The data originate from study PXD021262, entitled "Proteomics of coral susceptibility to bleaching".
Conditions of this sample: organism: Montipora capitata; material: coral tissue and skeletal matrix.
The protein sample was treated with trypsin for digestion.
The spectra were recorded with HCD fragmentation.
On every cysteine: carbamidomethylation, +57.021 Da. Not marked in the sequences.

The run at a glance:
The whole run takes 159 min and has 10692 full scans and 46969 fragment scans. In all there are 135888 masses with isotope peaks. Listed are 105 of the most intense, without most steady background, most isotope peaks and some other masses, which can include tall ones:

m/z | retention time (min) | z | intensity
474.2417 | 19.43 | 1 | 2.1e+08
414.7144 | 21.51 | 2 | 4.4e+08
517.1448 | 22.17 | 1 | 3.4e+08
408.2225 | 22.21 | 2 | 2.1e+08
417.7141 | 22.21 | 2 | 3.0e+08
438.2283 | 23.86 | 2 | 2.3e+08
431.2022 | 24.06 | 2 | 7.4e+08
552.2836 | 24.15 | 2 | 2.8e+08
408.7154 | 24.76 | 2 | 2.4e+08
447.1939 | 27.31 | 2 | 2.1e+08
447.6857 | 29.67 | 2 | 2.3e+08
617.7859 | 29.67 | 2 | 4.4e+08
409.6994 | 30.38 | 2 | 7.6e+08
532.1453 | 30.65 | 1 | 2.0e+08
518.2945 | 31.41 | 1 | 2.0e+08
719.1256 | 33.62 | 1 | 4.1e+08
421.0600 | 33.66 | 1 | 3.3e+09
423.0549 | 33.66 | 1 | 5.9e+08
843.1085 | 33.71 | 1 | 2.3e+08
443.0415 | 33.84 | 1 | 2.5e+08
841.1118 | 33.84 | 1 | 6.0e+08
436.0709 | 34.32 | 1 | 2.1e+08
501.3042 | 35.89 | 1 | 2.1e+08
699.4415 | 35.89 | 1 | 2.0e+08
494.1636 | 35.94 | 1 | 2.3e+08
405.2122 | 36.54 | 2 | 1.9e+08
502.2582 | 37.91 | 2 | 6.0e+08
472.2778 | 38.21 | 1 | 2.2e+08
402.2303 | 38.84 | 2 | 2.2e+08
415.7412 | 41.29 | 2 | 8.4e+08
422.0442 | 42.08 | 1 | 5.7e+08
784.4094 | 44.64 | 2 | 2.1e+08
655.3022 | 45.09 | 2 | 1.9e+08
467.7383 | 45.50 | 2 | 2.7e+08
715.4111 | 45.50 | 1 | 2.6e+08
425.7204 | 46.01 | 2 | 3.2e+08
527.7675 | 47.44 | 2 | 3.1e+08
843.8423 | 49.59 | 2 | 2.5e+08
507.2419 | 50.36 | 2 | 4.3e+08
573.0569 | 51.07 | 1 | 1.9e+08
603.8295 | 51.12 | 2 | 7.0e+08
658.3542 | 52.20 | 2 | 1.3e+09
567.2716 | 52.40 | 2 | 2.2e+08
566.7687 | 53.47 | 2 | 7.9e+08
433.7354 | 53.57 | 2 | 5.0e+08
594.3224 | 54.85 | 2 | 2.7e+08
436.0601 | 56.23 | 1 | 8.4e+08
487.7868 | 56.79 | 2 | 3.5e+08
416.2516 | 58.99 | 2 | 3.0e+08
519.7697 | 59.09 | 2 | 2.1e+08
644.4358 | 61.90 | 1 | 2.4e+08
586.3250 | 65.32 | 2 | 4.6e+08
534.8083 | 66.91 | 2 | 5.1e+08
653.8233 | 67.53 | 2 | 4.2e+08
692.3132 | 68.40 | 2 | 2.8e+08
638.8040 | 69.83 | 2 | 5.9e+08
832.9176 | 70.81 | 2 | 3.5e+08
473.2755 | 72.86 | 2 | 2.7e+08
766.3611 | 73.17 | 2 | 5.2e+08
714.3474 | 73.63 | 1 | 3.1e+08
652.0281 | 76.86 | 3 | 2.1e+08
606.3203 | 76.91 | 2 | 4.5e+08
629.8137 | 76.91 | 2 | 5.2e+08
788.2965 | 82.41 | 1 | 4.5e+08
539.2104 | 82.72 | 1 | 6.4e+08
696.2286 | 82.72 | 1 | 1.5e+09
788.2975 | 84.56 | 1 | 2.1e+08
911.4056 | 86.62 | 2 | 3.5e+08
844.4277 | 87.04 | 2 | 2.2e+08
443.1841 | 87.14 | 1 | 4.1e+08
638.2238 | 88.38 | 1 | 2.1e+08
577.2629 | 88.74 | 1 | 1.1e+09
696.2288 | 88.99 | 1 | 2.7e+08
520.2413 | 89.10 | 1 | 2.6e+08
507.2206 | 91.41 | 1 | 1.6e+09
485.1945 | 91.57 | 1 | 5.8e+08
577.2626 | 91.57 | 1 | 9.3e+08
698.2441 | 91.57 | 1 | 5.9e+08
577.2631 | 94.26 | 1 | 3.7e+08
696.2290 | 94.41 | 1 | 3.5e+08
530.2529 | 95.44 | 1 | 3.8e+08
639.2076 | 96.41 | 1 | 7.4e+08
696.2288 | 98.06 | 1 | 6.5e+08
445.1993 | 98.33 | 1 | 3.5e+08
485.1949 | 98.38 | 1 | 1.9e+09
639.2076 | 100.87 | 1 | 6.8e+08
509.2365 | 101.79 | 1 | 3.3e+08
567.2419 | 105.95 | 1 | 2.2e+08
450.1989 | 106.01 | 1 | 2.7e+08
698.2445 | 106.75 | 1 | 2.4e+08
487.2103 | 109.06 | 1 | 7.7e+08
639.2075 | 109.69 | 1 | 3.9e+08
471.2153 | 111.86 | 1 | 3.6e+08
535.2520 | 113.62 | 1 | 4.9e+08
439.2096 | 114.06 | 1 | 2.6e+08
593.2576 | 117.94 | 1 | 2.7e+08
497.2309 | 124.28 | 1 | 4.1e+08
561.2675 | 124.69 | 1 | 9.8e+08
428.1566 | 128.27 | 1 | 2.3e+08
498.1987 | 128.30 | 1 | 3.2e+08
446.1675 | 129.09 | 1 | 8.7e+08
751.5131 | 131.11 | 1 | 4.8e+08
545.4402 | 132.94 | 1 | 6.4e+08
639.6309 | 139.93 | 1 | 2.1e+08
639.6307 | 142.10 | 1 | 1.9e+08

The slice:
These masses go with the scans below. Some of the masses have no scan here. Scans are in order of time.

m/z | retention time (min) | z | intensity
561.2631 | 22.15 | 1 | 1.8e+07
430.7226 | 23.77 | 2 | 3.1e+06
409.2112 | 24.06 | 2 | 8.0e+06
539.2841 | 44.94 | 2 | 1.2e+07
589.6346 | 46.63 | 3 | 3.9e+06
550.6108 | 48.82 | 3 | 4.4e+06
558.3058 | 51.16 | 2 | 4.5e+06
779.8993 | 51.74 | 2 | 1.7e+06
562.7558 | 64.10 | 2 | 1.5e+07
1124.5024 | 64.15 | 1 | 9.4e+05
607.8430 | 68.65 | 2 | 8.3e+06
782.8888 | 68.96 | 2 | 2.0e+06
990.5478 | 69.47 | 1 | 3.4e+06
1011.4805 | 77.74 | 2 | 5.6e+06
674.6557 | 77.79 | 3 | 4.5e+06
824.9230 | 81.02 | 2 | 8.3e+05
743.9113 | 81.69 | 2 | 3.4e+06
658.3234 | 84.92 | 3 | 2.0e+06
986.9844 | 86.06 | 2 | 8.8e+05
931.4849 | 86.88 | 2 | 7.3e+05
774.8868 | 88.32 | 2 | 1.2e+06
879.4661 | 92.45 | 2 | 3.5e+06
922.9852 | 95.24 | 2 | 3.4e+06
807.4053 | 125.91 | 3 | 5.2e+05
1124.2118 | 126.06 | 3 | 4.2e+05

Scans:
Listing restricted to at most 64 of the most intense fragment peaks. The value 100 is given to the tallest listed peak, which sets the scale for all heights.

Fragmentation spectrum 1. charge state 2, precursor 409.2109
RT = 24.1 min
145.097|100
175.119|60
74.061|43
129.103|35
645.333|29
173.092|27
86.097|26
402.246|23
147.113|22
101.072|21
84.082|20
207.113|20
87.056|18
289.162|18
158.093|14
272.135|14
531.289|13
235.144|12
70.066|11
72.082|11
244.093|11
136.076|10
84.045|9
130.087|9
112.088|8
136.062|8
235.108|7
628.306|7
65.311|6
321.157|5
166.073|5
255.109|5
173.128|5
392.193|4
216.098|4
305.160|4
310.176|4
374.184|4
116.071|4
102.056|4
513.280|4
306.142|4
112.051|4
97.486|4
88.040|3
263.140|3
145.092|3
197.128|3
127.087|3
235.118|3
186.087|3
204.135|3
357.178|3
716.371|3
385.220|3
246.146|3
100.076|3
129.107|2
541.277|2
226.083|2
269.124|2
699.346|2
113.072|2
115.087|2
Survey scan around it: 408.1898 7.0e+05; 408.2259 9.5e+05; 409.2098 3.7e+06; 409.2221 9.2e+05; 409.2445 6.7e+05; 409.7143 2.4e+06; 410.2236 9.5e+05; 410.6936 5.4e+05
Hits:
  TANEINR	0.90
Peak assignments:
145.10 → a2
175.12 → y1
74.06 → a1
645.33 → y5
173.09 → b2
86.10 → imm. L/I
402.25 → y3
87.06 → imm. N
289.16 → y2
158.09 → y1-NH3
272.14 → y2-NH3
531.29 → y4
244.09 → internal-NE
84.05 → imm. E-H2O
112.09 → imm. R-NH3
628.31 → y5-NH3
216.10 → internal-NE-CO
102.06 → imm. E
513.28 → y4-H2O
186.09 → internal-AN
357.18 → internal-NEI
716.37 → y6
385.22 → y3-NH3
226.08 → internal-NE-H2O
269.12 → b3-H2O
699.35 → y6-NH3

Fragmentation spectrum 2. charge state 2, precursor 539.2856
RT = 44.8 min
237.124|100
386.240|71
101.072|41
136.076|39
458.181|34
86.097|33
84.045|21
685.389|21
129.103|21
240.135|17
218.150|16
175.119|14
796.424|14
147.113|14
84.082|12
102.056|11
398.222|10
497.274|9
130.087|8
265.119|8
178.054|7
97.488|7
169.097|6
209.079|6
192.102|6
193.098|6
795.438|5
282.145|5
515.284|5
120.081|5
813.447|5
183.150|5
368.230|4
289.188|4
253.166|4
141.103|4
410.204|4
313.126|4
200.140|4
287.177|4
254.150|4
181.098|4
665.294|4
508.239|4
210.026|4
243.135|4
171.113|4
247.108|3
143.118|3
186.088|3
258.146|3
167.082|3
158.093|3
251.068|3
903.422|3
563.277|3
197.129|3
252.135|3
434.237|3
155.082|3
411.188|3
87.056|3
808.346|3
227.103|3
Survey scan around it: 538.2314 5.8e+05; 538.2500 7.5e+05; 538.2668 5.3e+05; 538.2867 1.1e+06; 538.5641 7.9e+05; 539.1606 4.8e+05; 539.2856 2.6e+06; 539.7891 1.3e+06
Hits:
  TYQGLEPAAK	0.99
Peak assignments:
237.12 → a2
386.24 → y4
101.07 → imm. Q
136.08 → imm. Y
86.10 → imm. L/I
84.05 → imm. E-H2O
685.39 → y7
129.10 → y1-H2O
240.14 → internal-PAA
218.15 → y2
796.42 → y8-NH3
147.11 → y1
84.08 → imm. K-NH3
102.06 → imm. E
398.22 → y8-H2O 2+
497.27 → y5-H2O
130.09 → y1-NH3
265.12 → b2
169.10 → internal-PA
795.44 → y8-H2O
515.28 → y5
813.45 → y8
368.23 → y4-H2O
289.19 → y3
141.10 → internal-PA-CO
200.14 → y2-H2O
243.14 → internal-LE
171.11 → internal-GL
247.11 → b2-H2O
143.12 → internal-GL-CO
186.09 → internal-QG
258.15 → y5 2+
158.09 → internal-QG-CO
227.10 → internal-EP

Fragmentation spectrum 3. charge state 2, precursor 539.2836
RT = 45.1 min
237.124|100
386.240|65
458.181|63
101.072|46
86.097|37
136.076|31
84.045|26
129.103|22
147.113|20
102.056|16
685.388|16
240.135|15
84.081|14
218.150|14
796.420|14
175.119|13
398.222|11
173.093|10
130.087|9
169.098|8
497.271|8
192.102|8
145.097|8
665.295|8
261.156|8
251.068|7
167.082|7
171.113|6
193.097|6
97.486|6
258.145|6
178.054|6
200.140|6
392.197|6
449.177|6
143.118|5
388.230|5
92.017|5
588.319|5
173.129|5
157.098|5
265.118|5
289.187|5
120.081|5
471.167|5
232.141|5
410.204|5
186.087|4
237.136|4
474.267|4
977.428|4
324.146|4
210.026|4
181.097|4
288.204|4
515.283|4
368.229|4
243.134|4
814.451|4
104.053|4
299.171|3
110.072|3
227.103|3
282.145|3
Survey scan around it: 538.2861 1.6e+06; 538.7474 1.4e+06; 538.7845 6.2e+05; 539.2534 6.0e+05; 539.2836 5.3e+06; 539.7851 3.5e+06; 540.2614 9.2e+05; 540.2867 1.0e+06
The same precursor as scan 2 and at about the same time. Shared peaks include scan 2's b2, y1, y2, y3, y4, y5, y5 2+ and y7.
Hits:
  TYQGLEPAAK	0.99
Peak assignments:
237.12 → a2
386.24 → y4
101.07 → imm. Q
86.10 → imm. L/I
136.08 → imm. Y
84.05 → imm. E-H2O
129.10 → y1-H2O
147.11 → y1
102.06 → imm. E
685.39 → y7
240.14 → internal-PAA
84.08 → imm. K-NH3
218.15 → y2
796.42 → y8-NH3
398.22 → y8-H2O 2+
130.09 → y1-NH3
169.10 → internal-PA
497.27 → y5-H2O
171.11 → internal-GL
258.15 → y5 2+
200.14 → y2-H2O
143.12 → internal-GL-CO
265.12 → b2
289.19 → y3
186.09 → internal-QG
515.28 → y5
368.23 → y4-H2O
243.13 → internal-LE
299.17 → internal-QGL
227.10 → internal-EP

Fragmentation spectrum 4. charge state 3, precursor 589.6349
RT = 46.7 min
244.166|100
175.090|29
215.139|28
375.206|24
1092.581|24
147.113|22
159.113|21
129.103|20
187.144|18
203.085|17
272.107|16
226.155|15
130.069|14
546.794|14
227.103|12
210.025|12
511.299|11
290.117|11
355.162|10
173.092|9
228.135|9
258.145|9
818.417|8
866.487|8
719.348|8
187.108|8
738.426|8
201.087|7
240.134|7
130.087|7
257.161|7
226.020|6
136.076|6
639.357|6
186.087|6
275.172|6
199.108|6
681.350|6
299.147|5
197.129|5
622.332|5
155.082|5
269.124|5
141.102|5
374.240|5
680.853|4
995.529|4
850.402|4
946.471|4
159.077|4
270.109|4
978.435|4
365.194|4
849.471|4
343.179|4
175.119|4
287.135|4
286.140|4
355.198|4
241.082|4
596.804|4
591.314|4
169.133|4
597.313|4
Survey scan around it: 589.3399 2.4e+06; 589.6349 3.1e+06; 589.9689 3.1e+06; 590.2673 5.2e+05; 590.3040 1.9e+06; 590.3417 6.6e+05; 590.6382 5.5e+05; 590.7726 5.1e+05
Hits:
  MASVQGTPEQVQHVQK	0.99
Peak assignments:
175.09 → a2
1092.58 → y9
147.11 → y1
129.10 → y1-H2O
203.09 → b2
272.11 → b3-H2O
546.79 → y9 2+
511.30 → y4
290.12 → b3
355.16 → internal-PEQ
258.15 → y2-NH3
866.49 → y7
719.35 → internal-PEQVQH
738.43 → y6
130.09 → y1-NH3
257.16 → y2-H2O
639.36 → y5
275.17 → y2
681.35 → y12-NH3 2+
622.33 → y5-NH3
269.12 → internal-QGT-H2O
374.24 → y3
680.85 → y12-H2O 2+
995.53 → y8
365.19 → internal-VQH
287.14 → internal-QGT
597.31 → y10 2+

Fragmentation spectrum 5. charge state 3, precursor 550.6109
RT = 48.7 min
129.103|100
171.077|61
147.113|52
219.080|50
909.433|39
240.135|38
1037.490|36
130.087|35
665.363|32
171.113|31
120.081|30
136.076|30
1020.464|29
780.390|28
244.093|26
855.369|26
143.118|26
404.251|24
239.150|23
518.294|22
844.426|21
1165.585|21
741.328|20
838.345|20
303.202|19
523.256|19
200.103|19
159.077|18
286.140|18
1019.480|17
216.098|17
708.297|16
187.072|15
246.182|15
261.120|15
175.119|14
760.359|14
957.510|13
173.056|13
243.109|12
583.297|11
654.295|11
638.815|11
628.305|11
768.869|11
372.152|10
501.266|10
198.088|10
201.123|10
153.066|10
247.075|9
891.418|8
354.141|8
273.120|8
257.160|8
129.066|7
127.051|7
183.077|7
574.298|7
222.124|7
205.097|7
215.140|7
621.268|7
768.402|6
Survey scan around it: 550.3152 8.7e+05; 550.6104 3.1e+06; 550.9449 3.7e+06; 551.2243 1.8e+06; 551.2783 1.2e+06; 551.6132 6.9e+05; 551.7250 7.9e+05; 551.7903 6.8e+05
Hits:
  LGDAQKQEEFNSGVK	0.99
Peak assignments:
129.10 → y1-H2O
147.11 → y1
909.43 → y8
1037.49 → y9
130.09 → y1-NH3
171.11 → b2
120.08 → imm. F
1020.46 → y9-NH3
780.39 → y7
244.09 → internal-GDA
143.12 → a2
1165.59 → y10
303.20 → y3
286.14 → b3
1019.48 → y9-H2O
246.18 → y2
760.36 → y14-NH3 2+
583.30 → y10 2+
638.82 → y11-NH3 2+
768.87 → y14 2+
372.15 → internal-GDAQ
891.42 → y8-H2O

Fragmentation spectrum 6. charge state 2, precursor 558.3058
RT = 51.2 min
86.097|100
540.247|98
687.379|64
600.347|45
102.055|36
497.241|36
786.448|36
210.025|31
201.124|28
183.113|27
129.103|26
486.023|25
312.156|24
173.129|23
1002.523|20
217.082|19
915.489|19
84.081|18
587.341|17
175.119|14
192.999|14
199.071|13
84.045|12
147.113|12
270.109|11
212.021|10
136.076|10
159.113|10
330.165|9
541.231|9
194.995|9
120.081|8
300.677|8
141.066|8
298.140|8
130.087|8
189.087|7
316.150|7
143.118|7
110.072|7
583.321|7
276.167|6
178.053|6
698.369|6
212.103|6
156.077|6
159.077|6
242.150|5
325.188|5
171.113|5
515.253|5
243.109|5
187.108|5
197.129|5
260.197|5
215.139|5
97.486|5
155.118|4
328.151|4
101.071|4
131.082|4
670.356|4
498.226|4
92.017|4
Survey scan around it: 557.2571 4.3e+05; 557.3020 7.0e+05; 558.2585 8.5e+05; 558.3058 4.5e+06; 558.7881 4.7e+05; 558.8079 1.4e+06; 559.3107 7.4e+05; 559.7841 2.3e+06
Hits:
  LSEVSPNLTR	0.99
Peak assignments:
86.10 → imm. L/I
687.38 → y6
600.35 → y5
102.06 → imm. E
786.45 → y7
201.12 → b2
183.11 → b2-H2O
312.16 → b3-H2O
173.13 → a2
1002.52 → y9
217.08 → internal-SE
915.49 → y8
175.12 → y1
199.07 → internal-SE-H2O
84.05 → imm. E-H2O
159.11 → internal-VS-CO
330.17 → b3
300.68 → y5 2+
298.14 → internal-SEV-H2O
189.09 → internal-SE-CO
316.15 → internal-SEV
583.32 → y5-NH3
276.17 → y2
212.10 → internal-PN
325.19 → internal-PNL
187.11 → internal-VS
197.13 → internal-LT-H2O
215.14 → internal-LT
670.36 → y6-NH3

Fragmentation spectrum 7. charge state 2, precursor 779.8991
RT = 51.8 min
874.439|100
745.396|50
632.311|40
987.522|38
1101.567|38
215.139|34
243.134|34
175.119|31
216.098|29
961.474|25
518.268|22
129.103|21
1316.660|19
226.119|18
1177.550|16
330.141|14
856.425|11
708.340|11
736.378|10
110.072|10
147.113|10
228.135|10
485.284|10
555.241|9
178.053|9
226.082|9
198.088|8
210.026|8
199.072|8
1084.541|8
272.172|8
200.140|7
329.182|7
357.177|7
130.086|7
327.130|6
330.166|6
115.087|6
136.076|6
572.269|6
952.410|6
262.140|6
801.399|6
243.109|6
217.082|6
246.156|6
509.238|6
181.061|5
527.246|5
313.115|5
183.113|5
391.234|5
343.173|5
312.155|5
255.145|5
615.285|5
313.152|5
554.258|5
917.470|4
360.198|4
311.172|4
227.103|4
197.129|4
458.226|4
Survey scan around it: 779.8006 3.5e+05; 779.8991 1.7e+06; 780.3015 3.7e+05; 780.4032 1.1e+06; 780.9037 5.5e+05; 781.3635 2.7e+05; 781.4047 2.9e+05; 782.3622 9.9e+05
Hits:
  LESQNIELNGTNAR	0.99
Peak assignments:
874.44 → y8
745.40 → y7
632.31 → y6
987.52 → y9
1101.57 → y10
215.14 → a2
243.13 → b2
175.12 → y1
216.10 → internal-SQ
518.27 → y5
1316.66 → y12
330.14 → internal-SQN
856.43 → y8-H2O
228.14 → internal-NI
555.24 → b5-NH3
198.09 → internal-SQ-H2O
199.07 → internal-ES-H2O
1084.54 → y10-NH3
200.14 → internal-NI-CO
357.18 → internal-NIE
330.17 → b3
572.27 → b5
243.11 → internal-QN
217.08 → internal-ES
246.16 → y2
343.17 → y3-NH3
312.16 → b3-H2O
615.29 → y6-NH3
554.26 → b5-H2O
360.20 → y3
458.23 → b4

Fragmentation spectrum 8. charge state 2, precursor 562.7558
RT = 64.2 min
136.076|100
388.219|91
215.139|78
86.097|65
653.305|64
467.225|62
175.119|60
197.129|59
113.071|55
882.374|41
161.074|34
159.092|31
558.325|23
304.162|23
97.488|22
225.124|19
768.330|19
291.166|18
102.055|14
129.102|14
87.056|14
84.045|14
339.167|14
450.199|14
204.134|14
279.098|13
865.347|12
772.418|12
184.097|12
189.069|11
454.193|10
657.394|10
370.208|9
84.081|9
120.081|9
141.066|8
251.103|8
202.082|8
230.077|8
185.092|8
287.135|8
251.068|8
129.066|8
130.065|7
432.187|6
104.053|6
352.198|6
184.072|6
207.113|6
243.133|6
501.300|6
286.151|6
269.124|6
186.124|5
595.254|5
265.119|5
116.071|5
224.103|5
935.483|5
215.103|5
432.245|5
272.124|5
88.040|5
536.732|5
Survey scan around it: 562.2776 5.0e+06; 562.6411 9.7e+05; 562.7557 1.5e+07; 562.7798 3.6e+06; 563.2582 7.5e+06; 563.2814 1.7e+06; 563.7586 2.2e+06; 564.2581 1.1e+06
Hits:
  ELNDWYER	0.95
Peak assignments:
136.08 → imm. Y
215.14 → a2
86.10 → imm. L/I
653.31 → y4
467.23 → y3
175.12 → y1
882.37 → y6
159.09 → imm. W
304.16 → y2
225.12 → b2-H2O
768.33 → y5
102.06 → a1
87.06 → imm. N
84.05 → imm. E-H2O
339.17 → b3-H2O
450.20 → y3-NH3
865.35 → y6-NH3
454.19 → b4-H2O
202.08 → internal-ND-CO
230.08 → internal-ND
287.14 → y2-NH3
243.13 → b2
286.15 → y2-H2O
88.04 → imm. D

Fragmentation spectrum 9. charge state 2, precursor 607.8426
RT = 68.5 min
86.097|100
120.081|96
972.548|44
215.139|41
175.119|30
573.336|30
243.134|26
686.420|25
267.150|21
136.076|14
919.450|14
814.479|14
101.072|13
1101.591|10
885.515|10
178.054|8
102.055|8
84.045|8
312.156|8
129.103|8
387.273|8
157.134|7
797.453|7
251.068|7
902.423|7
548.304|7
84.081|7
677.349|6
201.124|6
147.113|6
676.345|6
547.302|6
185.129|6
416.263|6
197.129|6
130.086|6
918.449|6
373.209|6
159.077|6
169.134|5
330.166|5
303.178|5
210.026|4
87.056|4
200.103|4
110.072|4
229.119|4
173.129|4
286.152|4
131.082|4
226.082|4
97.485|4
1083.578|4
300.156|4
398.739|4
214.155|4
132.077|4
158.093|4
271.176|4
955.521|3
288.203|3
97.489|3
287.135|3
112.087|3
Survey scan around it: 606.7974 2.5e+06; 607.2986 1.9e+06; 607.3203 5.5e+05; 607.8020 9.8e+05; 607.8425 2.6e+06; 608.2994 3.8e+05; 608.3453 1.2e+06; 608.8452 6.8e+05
Hits:
  IESAQLGEVLR	0.99
Peak assignments:
86.10 → imm. L/I
972.55 → y9
215.14 → a2
175.12 → y1
573.34 → y5
243.13 → b2
686.42 → y6
814.48 → y7
101.07 → imm. Q
1101.59 → y10
885.52 → y8
102.06 → imm. E
84.05 → imm. E-H2O
312.16 → b3-H2O
387.27 → y3
797.45 → y7-NH3
201.12 → internal-EV-CO
159.08 → internal-SA
330.17 → b3
200.10 → internal-AQ
229.12 → internal-EV
131.08 → internal-SA-CO
1083.58 → y10-H2O
300.16 → internal-LGE
398.74 → y7-H2O 2+
158.09 → y1-NH3
271.18 → y2-NH3
955.52 → y9-NH3
288.20 → y2
287.14 → internal-SAQ
112.09 → imm. R-NH3

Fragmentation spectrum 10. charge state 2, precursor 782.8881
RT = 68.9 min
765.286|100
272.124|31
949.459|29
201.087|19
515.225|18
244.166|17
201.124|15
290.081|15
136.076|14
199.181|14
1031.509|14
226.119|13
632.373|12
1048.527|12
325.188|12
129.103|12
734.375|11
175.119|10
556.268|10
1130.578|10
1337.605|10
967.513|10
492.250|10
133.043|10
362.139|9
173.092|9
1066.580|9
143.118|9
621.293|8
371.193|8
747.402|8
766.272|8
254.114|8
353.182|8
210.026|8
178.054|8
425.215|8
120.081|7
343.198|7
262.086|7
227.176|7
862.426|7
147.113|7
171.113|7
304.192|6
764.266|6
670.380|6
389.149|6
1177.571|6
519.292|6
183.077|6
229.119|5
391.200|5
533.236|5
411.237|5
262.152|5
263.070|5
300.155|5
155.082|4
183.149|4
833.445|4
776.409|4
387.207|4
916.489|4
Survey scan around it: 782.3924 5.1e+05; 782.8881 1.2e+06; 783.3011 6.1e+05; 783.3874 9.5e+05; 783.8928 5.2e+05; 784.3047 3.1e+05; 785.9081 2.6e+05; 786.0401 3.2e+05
Hits:
  EAAVVDM(ox)VLETM(ox)PK	0.99
Peak assignments:
272.12 → b3
201.09 → b2
244.17 → y2
1031.51 → y9-CH4SO
129.10 → y1-H2O
734.38 → y6
1130.58 → y10-CH4SO
492.25 → y4
362.14 → internal-VDM(ox)
173.09 → a2
621.29 → y5
371.19 → b4
254.11 → b3-H2O
353.18 → b4-H2O
343.20 → a4
147.11 → y1
670.38 → y6-CH4SO
183.08 → b2-H2O
391.20 → y3
833.45 → y7

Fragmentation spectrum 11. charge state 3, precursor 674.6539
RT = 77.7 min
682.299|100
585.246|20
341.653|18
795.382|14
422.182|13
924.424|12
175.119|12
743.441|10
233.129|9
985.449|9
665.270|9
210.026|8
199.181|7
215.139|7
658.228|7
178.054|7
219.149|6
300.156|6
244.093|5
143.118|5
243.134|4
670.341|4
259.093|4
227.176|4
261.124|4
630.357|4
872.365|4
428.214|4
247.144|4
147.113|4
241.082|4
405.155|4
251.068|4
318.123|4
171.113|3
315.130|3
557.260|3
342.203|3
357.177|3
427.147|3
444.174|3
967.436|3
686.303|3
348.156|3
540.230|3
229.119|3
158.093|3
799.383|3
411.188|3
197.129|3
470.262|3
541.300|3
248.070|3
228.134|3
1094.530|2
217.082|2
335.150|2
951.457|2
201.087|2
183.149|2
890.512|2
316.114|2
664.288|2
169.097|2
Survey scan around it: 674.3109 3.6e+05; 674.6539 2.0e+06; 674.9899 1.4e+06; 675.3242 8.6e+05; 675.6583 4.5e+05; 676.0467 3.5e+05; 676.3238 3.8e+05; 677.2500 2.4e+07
Hits:
  ILDQAEEEGLELPYSCR	0.99
Peak assignments:
682.30 → y5
585.25 → y4
341.65 → y5 2+
795.38 → y6
422.18 → y3
924.42 → y7
175.12 → y1
233.13 → internal-PY-CO
985.45 → b9
665.27 → y5-NH3
199.18 → a2
215.14 → internal-LE-CO
300.16 → internal-EGL
244.09 → internal-DQ
143.12 → internal-GL-CO
243.13 → internal-LE
670.34 → b6
259.09 → internal-EE
227.18 → b2
261.12 → internal-PY
428.21 → internal-LDQA
241.08 → internal-EE-H2O
405.16 → y3-NH3
318.12 → y2-NH3
171.11 → internal-GL
315.13 → internal-DQA
342.20 → b3
357.18 → internal-LDQ
444.17 → internal-DQAE
967.44 → b9-H2O
348.16 → internal-PYS
229.12 → internal-LD
158.09 → y1-NH3
799.38 → b7
470.26 → b4
541.30 → b5
248.07 → internal-SC
1094.53 → y9
335.15 → y2
201.09 → internal-AE
316.11 → internal-EEG
664.29 → y5-H2O

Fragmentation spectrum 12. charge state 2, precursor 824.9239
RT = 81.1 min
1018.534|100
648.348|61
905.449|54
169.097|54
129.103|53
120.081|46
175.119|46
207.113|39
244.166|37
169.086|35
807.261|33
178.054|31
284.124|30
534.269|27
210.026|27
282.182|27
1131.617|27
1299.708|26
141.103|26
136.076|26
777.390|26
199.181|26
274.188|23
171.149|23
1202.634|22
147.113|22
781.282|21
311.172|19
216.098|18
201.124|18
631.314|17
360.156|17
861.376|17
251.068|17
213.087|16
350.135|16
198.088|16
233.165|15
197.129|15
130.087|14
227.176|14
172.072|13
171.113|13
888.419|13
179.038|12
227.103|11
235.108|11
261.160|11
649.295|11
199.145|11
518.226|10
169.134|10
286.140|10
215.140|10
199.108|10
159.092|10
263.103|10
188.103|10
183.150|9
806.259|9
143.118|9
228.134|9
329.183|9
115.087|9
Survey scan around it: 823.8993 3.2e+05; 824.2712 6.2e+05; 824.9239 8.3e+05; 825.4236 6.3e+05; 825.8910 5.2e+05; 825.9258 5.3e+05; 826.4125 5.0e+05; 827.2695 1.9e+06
Hits:
  SFDPAILQEPNVYR	0.99
Peak assignments:
1018.53 → y8
648.35 → y5
905.45 → y7
120.08 → imm. F
175.12 → y1
207.11 → a2
284.12 → internal-DPA
534.27 → y4-NH3
282.18 → internal-PAI
1131.62 → y9
1299.71 → y11
136.08 → imm. Y
777.39 → y6
311.17 → internal-PNV
631.31 → b6
360.16 → internal-FDP
350.14 → b3
888.42 → y7-NH3
235.11 → b2
518.23 → b5

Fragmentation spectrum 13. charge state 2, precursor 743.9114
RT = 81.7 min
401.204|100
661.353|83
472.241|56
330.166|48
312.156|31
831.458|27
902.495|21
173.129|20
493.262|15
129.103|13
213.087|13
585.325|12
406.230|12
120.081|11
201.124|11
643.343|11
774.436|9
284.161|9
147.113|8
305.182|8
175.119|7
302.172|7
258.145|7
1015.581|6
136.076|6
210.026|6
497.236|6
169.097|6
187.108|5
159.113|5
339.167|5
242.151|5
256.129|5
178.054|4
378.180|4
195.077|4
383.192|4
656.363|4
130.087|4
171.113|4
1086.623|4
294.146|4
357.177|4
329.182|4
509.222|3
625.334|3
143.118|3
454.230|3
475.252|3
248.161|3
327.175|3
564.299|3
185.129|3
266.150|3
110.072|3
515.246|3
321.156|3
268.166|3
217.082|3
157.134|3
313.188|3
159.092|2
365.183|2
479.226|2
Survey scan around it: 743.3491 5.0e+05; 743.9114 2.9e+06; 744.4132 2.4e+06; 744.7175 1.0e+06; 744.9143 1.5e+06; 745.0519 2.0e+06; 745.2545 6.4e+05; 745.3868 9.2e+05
Hits:
  (ac)-TSVAALAGIPASTGTK	0.99
Peak assignments:
401.20 → b4
661.35 → y7
472.24 → b5
330.17 → b3
312.16 → b3-H2O
831.46 → y9
902.50 → y10
493.26 → y5
129.10 → y1-H2O
213.09 → b2-H2O
585.33 → b6
406.23 → y4
643.34 → y7-H2O
774.44 → y8
147.11 → y1
305.18 → y3
302.17 → a3
258.15 → internal-SVA
1015.58 → y11
169.10 → internal-PA
187.11 → internal-SV
159.11 → internal-SV-CO
242.15 → internal-VAA
256.13 → internal-PAS
383.19 → b4-H2O
656.36 → b7
130.09 → y1-NH3
171.11 → internal-VA
1086.62 → y12
357.18 → internal-PAST
329.18 → internal-SVAA
143.12 → internal-VA-CO
454.23 → b5-H2O
475.25 → y5-H2O
248.16 → y2
564.30 → y6
185.13 → internal-AL
515.25 → internal-PASTGT
268.17 → internal-GIP
157.13 → internal-AL-CO
313.19 → internal-ALAG

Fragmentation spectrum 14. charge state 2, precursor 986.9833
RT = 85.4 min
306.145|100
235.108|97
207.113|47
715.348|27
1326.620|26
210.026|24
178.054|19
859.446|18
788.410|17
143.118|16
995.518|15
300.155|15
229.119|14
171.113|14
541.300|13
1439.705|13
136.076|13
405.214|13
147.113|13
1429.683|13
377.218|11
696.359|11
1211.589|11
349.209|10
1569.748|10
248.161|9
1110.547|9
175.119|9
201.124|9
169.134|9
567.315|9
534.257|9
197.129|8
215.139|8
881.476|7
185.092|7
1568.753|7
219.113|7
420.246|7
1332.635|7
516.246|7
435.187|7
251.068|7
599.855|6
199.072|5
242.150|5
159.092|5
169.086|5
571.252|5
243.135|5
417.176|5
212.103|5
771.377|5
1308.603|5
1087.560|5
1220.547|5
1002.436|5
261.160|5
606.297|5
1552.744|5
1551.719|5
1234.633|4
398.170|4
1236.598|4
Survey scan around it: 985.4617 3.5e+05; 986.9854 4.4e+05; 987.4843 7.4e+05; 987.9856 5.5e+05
Hits:
  SFAVEIDTDNGKEFATTK	0.99
Peak assignments:
306.15 → b3
235.11 → b2
207.11 → a2
1326.62 → y12
143.12 → internal-AV-CO
995.52 → y9
300.16 → internal-AVE
229.12 → internal-VE
171.11 → internal-AV
1439.71 → y13
405.21 → b4
147.11 → y1
377.22 → a4
696.36 → y6
1211.59 → y11
349.21 → y3
1569.75 → y14 isotope
248.16 → y2
1110.55 → y10
201.12 → internal-VE-CO
567.32 → y5
534.26 → b5
215.14 → internal-EI-CO
881.48 → y8
1568.75 → y14
219.11 → internal-FA
420.25 → y4
516.25 → b5-H2O
243.14 → internal-EI
1308.60 → y12-H2O
606.30 → y11 2+
1551.72 → y14-NH3

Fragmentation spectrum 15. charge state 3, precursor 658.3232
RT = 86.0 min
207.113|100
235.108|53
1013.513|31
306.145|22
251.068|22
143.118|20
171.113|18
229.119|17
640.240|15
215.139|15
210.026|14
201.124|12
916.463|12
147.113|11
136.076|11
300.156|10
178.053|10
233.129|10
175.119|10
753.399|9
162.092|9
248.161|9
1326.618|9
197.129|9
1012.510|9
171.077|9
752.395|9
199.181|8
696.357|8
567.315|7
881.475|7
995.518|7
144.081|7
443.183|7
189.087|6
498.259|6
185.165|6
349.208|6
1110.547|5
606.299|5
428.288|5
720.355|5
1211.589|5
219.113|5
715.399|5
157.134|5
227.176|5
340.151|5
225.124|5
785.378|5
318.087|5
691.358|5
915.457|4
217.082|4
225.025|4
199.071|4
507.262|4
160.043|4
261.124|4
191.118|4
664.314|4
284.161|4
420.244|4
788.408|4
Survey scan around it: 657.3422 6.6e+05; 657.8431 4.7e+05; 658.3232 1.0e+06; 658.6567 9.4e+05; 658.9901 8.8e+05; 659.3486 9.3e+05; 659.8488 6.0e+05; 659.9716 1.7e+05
Same neutral mass as scan 14, in a different charge state. Recurring here: that scan's y5, y6, y8, y9, y10, y11, y11 2+ and y12.
Hits:
  SFAVEIDTDNGKEFATTK	0.99
Peak assignments:
207.11 → a2
235.11 → b2
306.15 → b3
143.12 → internal-AV-CO
171.11 → internal-AV
229.12 → internal-VE
201.12 → internal-VE-CO
147.11 → y1
300.16 → internal-AVE
248.16 → y2
1326.62 → y12
696.36 → y6
567.32 → y5
881.48 → y8
995.52 → y9
189.09 → internal-DT-CO
498.26 → y9 2+
349.21 → y3
1110.55 → y10
606.30 → y11 2+
720.36 → y13 2+
1211.59 → y11
219.11 → internal-FA
217.08 → internal-DT
199.07 → internal-DT-H2O
191.12 → internal-FA-CO
284.16 → y5 2+
420.24 → y4

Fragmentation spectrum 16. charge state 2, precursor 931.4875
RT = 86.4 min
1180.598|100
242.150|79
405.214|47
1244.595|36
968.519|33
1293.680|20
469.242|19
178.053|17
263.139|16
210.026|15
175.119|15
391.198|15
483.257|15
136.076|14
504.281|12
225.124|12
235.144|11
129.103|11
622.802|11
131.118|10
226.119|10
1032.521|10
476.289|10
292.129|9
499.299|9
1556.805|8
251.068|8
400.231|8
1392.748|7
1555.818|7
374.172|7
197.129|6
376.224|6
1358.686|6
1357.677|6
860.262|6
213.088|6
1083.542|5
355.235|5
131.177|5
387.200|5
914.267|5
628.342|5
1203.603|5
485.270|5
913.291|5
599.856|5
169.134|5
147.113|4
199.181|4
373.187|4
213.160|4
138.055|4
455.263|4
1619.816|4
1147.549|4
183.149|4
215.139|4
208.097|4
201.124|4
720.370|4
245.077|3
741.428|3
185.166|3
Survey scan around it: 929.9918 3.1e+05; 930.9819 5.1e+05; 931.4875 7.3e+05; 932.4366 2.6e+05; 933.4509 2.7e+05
Hits:
  IQYVLPDGSM(ox)LEVGPAR as its M+1 isotope	0.99
Peak assignments:
1180.60 → y12-CH4SO
242.15 → b2
405.21 → b3
1244.60 → y12
968.52 → y10-CH4SO
1293.68 → y13-CH4SO
175.12 → y1
391.20 → internal-QYV
136.08 → imm. Y
504.28 → b4
225.12 → b2-NH3
622.80 → y12 2+
226.12 → internal-GPA
1032.52 → y10
476.29 → a4
499.30 → y5
400.23 → y4
1392.75 → y14-CH4SO
1555.82 → y15-CH4SO
376.22 → internal-YVL
1358.69 → y13 isotope
1357.68 → y13
1083.54 → y11-CH4SO
387.20 → b3-H2O
628.34 → y6
1619.82 → y15
1147.55 → y11
720.37 → y14-NH3 2+
741.43 → y7

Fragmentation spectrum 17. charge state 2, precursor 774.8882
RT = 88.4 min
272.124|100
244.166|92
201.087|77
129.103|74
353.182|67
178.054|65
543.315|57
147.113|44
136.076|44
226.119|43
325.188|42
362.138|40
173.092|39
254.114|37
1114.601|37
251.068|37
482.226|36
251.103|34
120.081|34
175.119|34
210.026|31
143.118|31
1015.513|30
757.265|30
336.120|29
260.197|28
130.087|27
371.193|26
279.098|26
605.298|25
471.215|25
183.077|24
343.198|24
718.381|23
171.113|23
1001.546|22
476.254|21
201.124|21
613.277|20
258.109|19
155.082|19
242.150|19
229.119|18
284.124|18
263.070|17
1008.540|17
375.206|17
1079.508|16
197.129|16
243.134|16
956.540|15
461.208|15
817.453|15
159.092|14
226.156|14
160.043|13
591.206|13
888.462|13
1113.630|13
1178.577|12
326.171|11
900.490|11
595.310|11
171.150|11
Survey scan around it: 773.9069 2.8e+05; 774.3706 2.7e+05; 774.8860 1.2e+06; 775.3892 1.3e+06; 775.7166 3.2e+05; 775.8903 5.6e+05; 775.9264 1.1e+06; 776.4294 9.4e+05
Against scan 10, the neutral mass is about 16.00 Da lighter. Recurring here: scan 10's b2, b3, b4, y1 and y2. Shifted by that mass: scan 10's y3 to 375.21, y4 to 476.25, y5 to 605.30, y6 to 718.38, y7 to 817.45.
Hits:
  EAAVVDM(ox)VLETMPK	0.99
Peak assignments:
272.12 → b3
244.17 → y2
201.09 → b2
129.10 → y1-H2O
353.18 → b4-H2O
147.11 → y1
362.14 → internal-VDM(ox)
173.09 → a2
254.11 → b3-H2O
1015.51 → y9-CH4SO
130.09 → y1-NH3
371.19 → b4
605.30 → y5
183.08 → b2-H2O
343.20 → a4
718.38 → y6
476.25 → y4
242.15 → internal-AAV
375.21 → y3
1079.51 → y9
461.21 → internal-VVDM(ox)
817.45 → y7
226.16 → y2-H2O
1178.58 → y10
900.49 → y8-CH4SO

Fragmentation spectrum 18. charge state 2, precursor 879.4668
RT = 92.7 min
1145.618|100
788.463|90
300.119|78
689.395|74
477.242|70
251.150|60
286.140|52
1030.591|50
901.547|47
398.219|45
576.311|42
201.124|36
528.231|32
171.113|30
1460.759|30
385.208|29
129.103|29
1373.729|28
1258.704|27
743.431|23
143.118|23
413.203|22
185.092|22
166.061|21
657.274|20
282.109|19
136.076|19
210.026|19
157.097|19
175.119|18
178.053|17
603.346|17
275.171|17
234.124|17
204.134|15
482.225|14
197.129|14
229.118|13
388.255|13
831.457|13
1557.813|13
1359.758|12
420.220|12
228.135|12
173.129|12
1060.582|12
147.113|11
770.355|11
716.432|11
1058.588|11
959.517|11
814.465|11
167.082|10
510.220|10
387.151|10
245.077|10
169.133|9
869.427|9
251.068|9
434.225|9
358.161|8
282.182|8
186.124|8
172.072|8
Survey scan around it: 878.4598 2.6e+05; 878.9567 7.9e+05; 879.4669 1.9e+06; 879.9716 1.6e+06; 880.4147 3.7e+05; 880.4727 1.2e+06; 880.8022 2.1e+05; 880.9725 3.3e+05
Hits:
  LSPSDIDEIVLVGGSTR	0.99
Peak assignments:
1145.62 → y11
788.46 → y8
300.12 → internal-PSD
689.40 → y7
477.24 → y5
1030.59 → y10
901.55 → y9
576.31 → y6
201.12 → b2
528.23 → internal-PSDID
1460.76 → y14
385.21 → b4
129.10 → internal-VG-CO
1373.73 → y13
1258.70 → y12
413.20 → internal-PSDI
185.09 → internal-SP
657.27 → internal-PSDIDE
282.11 → internal-PSD-H2O
157.10 → internal-VG
175.12 → y1
482.23 → b5-H2O
229.12 → internal-DI
1557.81 → y15
420.22 → y4
173.13 → a2
167.08 → internal-SP-H2O
387.15 → internal-SPSD
245.08 → internal-DE
358.16 → internal-IDE

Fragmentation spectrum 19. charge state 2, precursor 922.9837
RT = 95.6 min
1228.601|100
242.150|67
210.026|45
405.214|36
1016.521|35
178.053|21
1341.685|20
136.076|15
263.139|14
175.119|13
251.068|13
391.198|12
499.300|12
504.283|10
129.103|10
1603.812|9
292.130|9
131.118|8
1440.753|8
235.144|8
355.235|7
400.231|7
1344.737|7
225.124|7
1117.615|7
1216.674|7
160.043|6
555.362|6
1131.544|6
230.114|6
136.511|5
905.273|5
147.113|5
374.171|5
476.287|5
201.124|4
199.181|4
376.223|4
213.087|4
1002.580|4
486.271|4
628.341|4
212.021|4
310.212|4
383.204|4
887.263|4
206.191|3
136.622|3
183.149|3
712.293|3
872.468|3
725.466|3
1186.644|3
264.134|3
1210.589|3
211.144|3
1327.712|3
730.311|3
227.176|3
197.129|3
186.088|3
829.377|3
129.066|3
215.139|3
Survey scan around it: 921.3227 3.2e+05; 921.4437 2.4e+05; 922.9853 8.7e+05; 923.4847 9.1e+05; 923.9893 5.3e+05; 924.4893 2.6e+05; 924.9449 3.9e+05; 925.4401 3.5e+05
Hits:
  IQYVLPDGSMLEVGPAR	0.99
Peak assignments:
1228.60 → y12
242.15 → b2
405.21 → b3
1016.52 → y10
1341.69 → y13
136.08 → imm. Y
263.14 → internal-YV
175.12 → y1
391.20 → internal-QYV
499.30 → y5
504.28 → b4
1603.81 → y15
292.13 → internal-QY
1440.75 → y14
235.14 → internal-YV-CO
400.23 → y4
225.12 → b2-NH3
1131.54 → y11
476.29 → a4
376.22 → internal-YVL
213.09 → internal-PD
486.27 → b4-H2O
628.34 → y6
310.21 → internal-VLP
383.20 → y4-NH3
183.15 → internal-LP-CO
872.47 → y8
264.13 → internal-QY-CO
1210.59 → y12-H2O
211.14 → internal-LP

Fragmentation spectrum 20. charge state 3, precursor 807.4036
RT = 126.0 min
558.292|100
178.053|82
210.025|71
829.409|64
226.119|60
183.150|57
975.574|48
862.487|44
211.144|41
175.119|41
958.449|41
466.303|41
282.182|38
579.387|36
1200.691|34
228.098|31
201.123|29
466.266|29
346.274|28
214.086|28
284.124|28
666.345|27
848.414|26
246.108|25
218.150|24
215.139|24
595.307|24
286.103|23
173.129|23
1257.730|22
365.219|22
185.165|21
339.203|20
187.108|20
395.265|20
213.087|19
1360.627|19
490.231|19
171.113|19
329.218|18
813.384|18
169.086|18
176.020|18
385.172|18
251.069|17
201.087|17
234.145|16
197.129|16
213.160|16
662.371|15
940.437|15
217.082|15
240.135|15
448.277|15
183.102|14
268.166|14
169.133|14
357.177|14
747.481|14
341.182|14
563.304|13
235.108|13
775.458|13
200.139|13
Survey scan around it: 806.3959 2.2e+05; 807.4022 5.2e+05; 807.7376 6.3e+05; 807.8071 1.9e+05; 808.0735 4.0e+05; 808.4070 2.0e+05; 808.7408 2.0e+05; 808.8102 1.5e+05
Hits: no peptide assigned

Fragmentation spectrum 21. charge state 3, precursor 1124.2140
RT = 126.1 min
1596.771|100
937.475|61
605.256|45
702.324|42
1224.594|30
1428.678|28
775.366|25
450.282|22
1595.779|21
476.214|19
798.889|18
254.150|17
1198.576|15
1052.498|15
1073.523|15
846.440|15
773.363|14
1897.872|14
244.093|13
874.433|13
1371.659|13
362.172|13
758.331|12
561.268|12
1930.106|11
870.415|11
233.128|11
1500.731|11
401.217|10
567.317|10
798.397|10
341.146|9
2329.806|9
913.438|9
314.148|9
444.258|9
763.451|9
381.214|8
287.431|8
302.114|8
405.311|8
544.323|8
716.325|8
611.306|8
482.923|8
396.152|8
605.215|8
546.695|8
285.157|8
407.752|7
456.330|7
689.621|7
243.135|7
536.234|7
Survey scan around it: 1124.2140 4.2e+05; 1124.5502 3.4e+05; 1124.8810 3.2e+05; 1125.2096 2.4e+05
Hits: unidentified

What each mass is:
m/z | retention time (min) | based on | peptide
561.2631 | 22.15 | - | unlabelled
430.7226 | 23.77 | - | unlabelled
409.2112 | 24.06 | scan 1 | TANEINR
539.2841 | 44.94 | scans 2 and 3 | TYQGLEPAAK
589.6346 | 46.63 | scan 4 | MASVQGTPEQVQHVQK
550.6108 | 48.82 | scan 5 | LGDAQKQEEFNSGVK
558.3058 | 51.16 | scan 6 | LSEVSPNLTR
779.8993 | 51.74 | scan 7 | LESQNIELNGTNAR
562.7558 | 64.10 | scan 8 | ELNDWYER
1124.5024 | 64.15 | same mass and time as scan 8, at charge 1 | ELNDWYER
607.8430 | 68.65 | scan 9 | IESAQLGEVLR
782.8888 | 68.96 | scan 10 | EAAVVDM(ox)VLETM(ox)PK
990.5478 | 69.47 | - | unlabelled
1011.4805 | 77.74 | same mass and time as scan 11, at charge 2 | ILDQAEEEGLELPYSCR
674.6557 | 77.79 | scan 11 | ILDQAEEEGLELPYSCR
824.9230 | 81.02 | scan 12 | SFDPAILQEPNVYR
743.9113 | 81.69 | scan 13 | (ac)-TSVAALAGIPASTGTK
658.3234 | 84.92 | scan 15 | SFAVEIDTDNGKEFATTK
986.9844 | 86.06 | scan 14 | SFAVEIDTDNGKEFATTK
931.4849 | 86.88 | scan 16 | IQYVLPDGSM(ox)LEVGPAR as its M+1 isotope
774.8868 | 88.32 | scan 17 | EAAVVDM(ox)VLETMPK
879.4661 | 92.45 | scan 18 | LSPSDIDEIVLVGGSTR
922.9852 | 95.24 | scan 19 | IQYVLPDGSMLEVGPAR
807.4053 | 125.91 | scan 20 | unlabelled
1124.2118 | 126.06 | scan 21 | unlabelled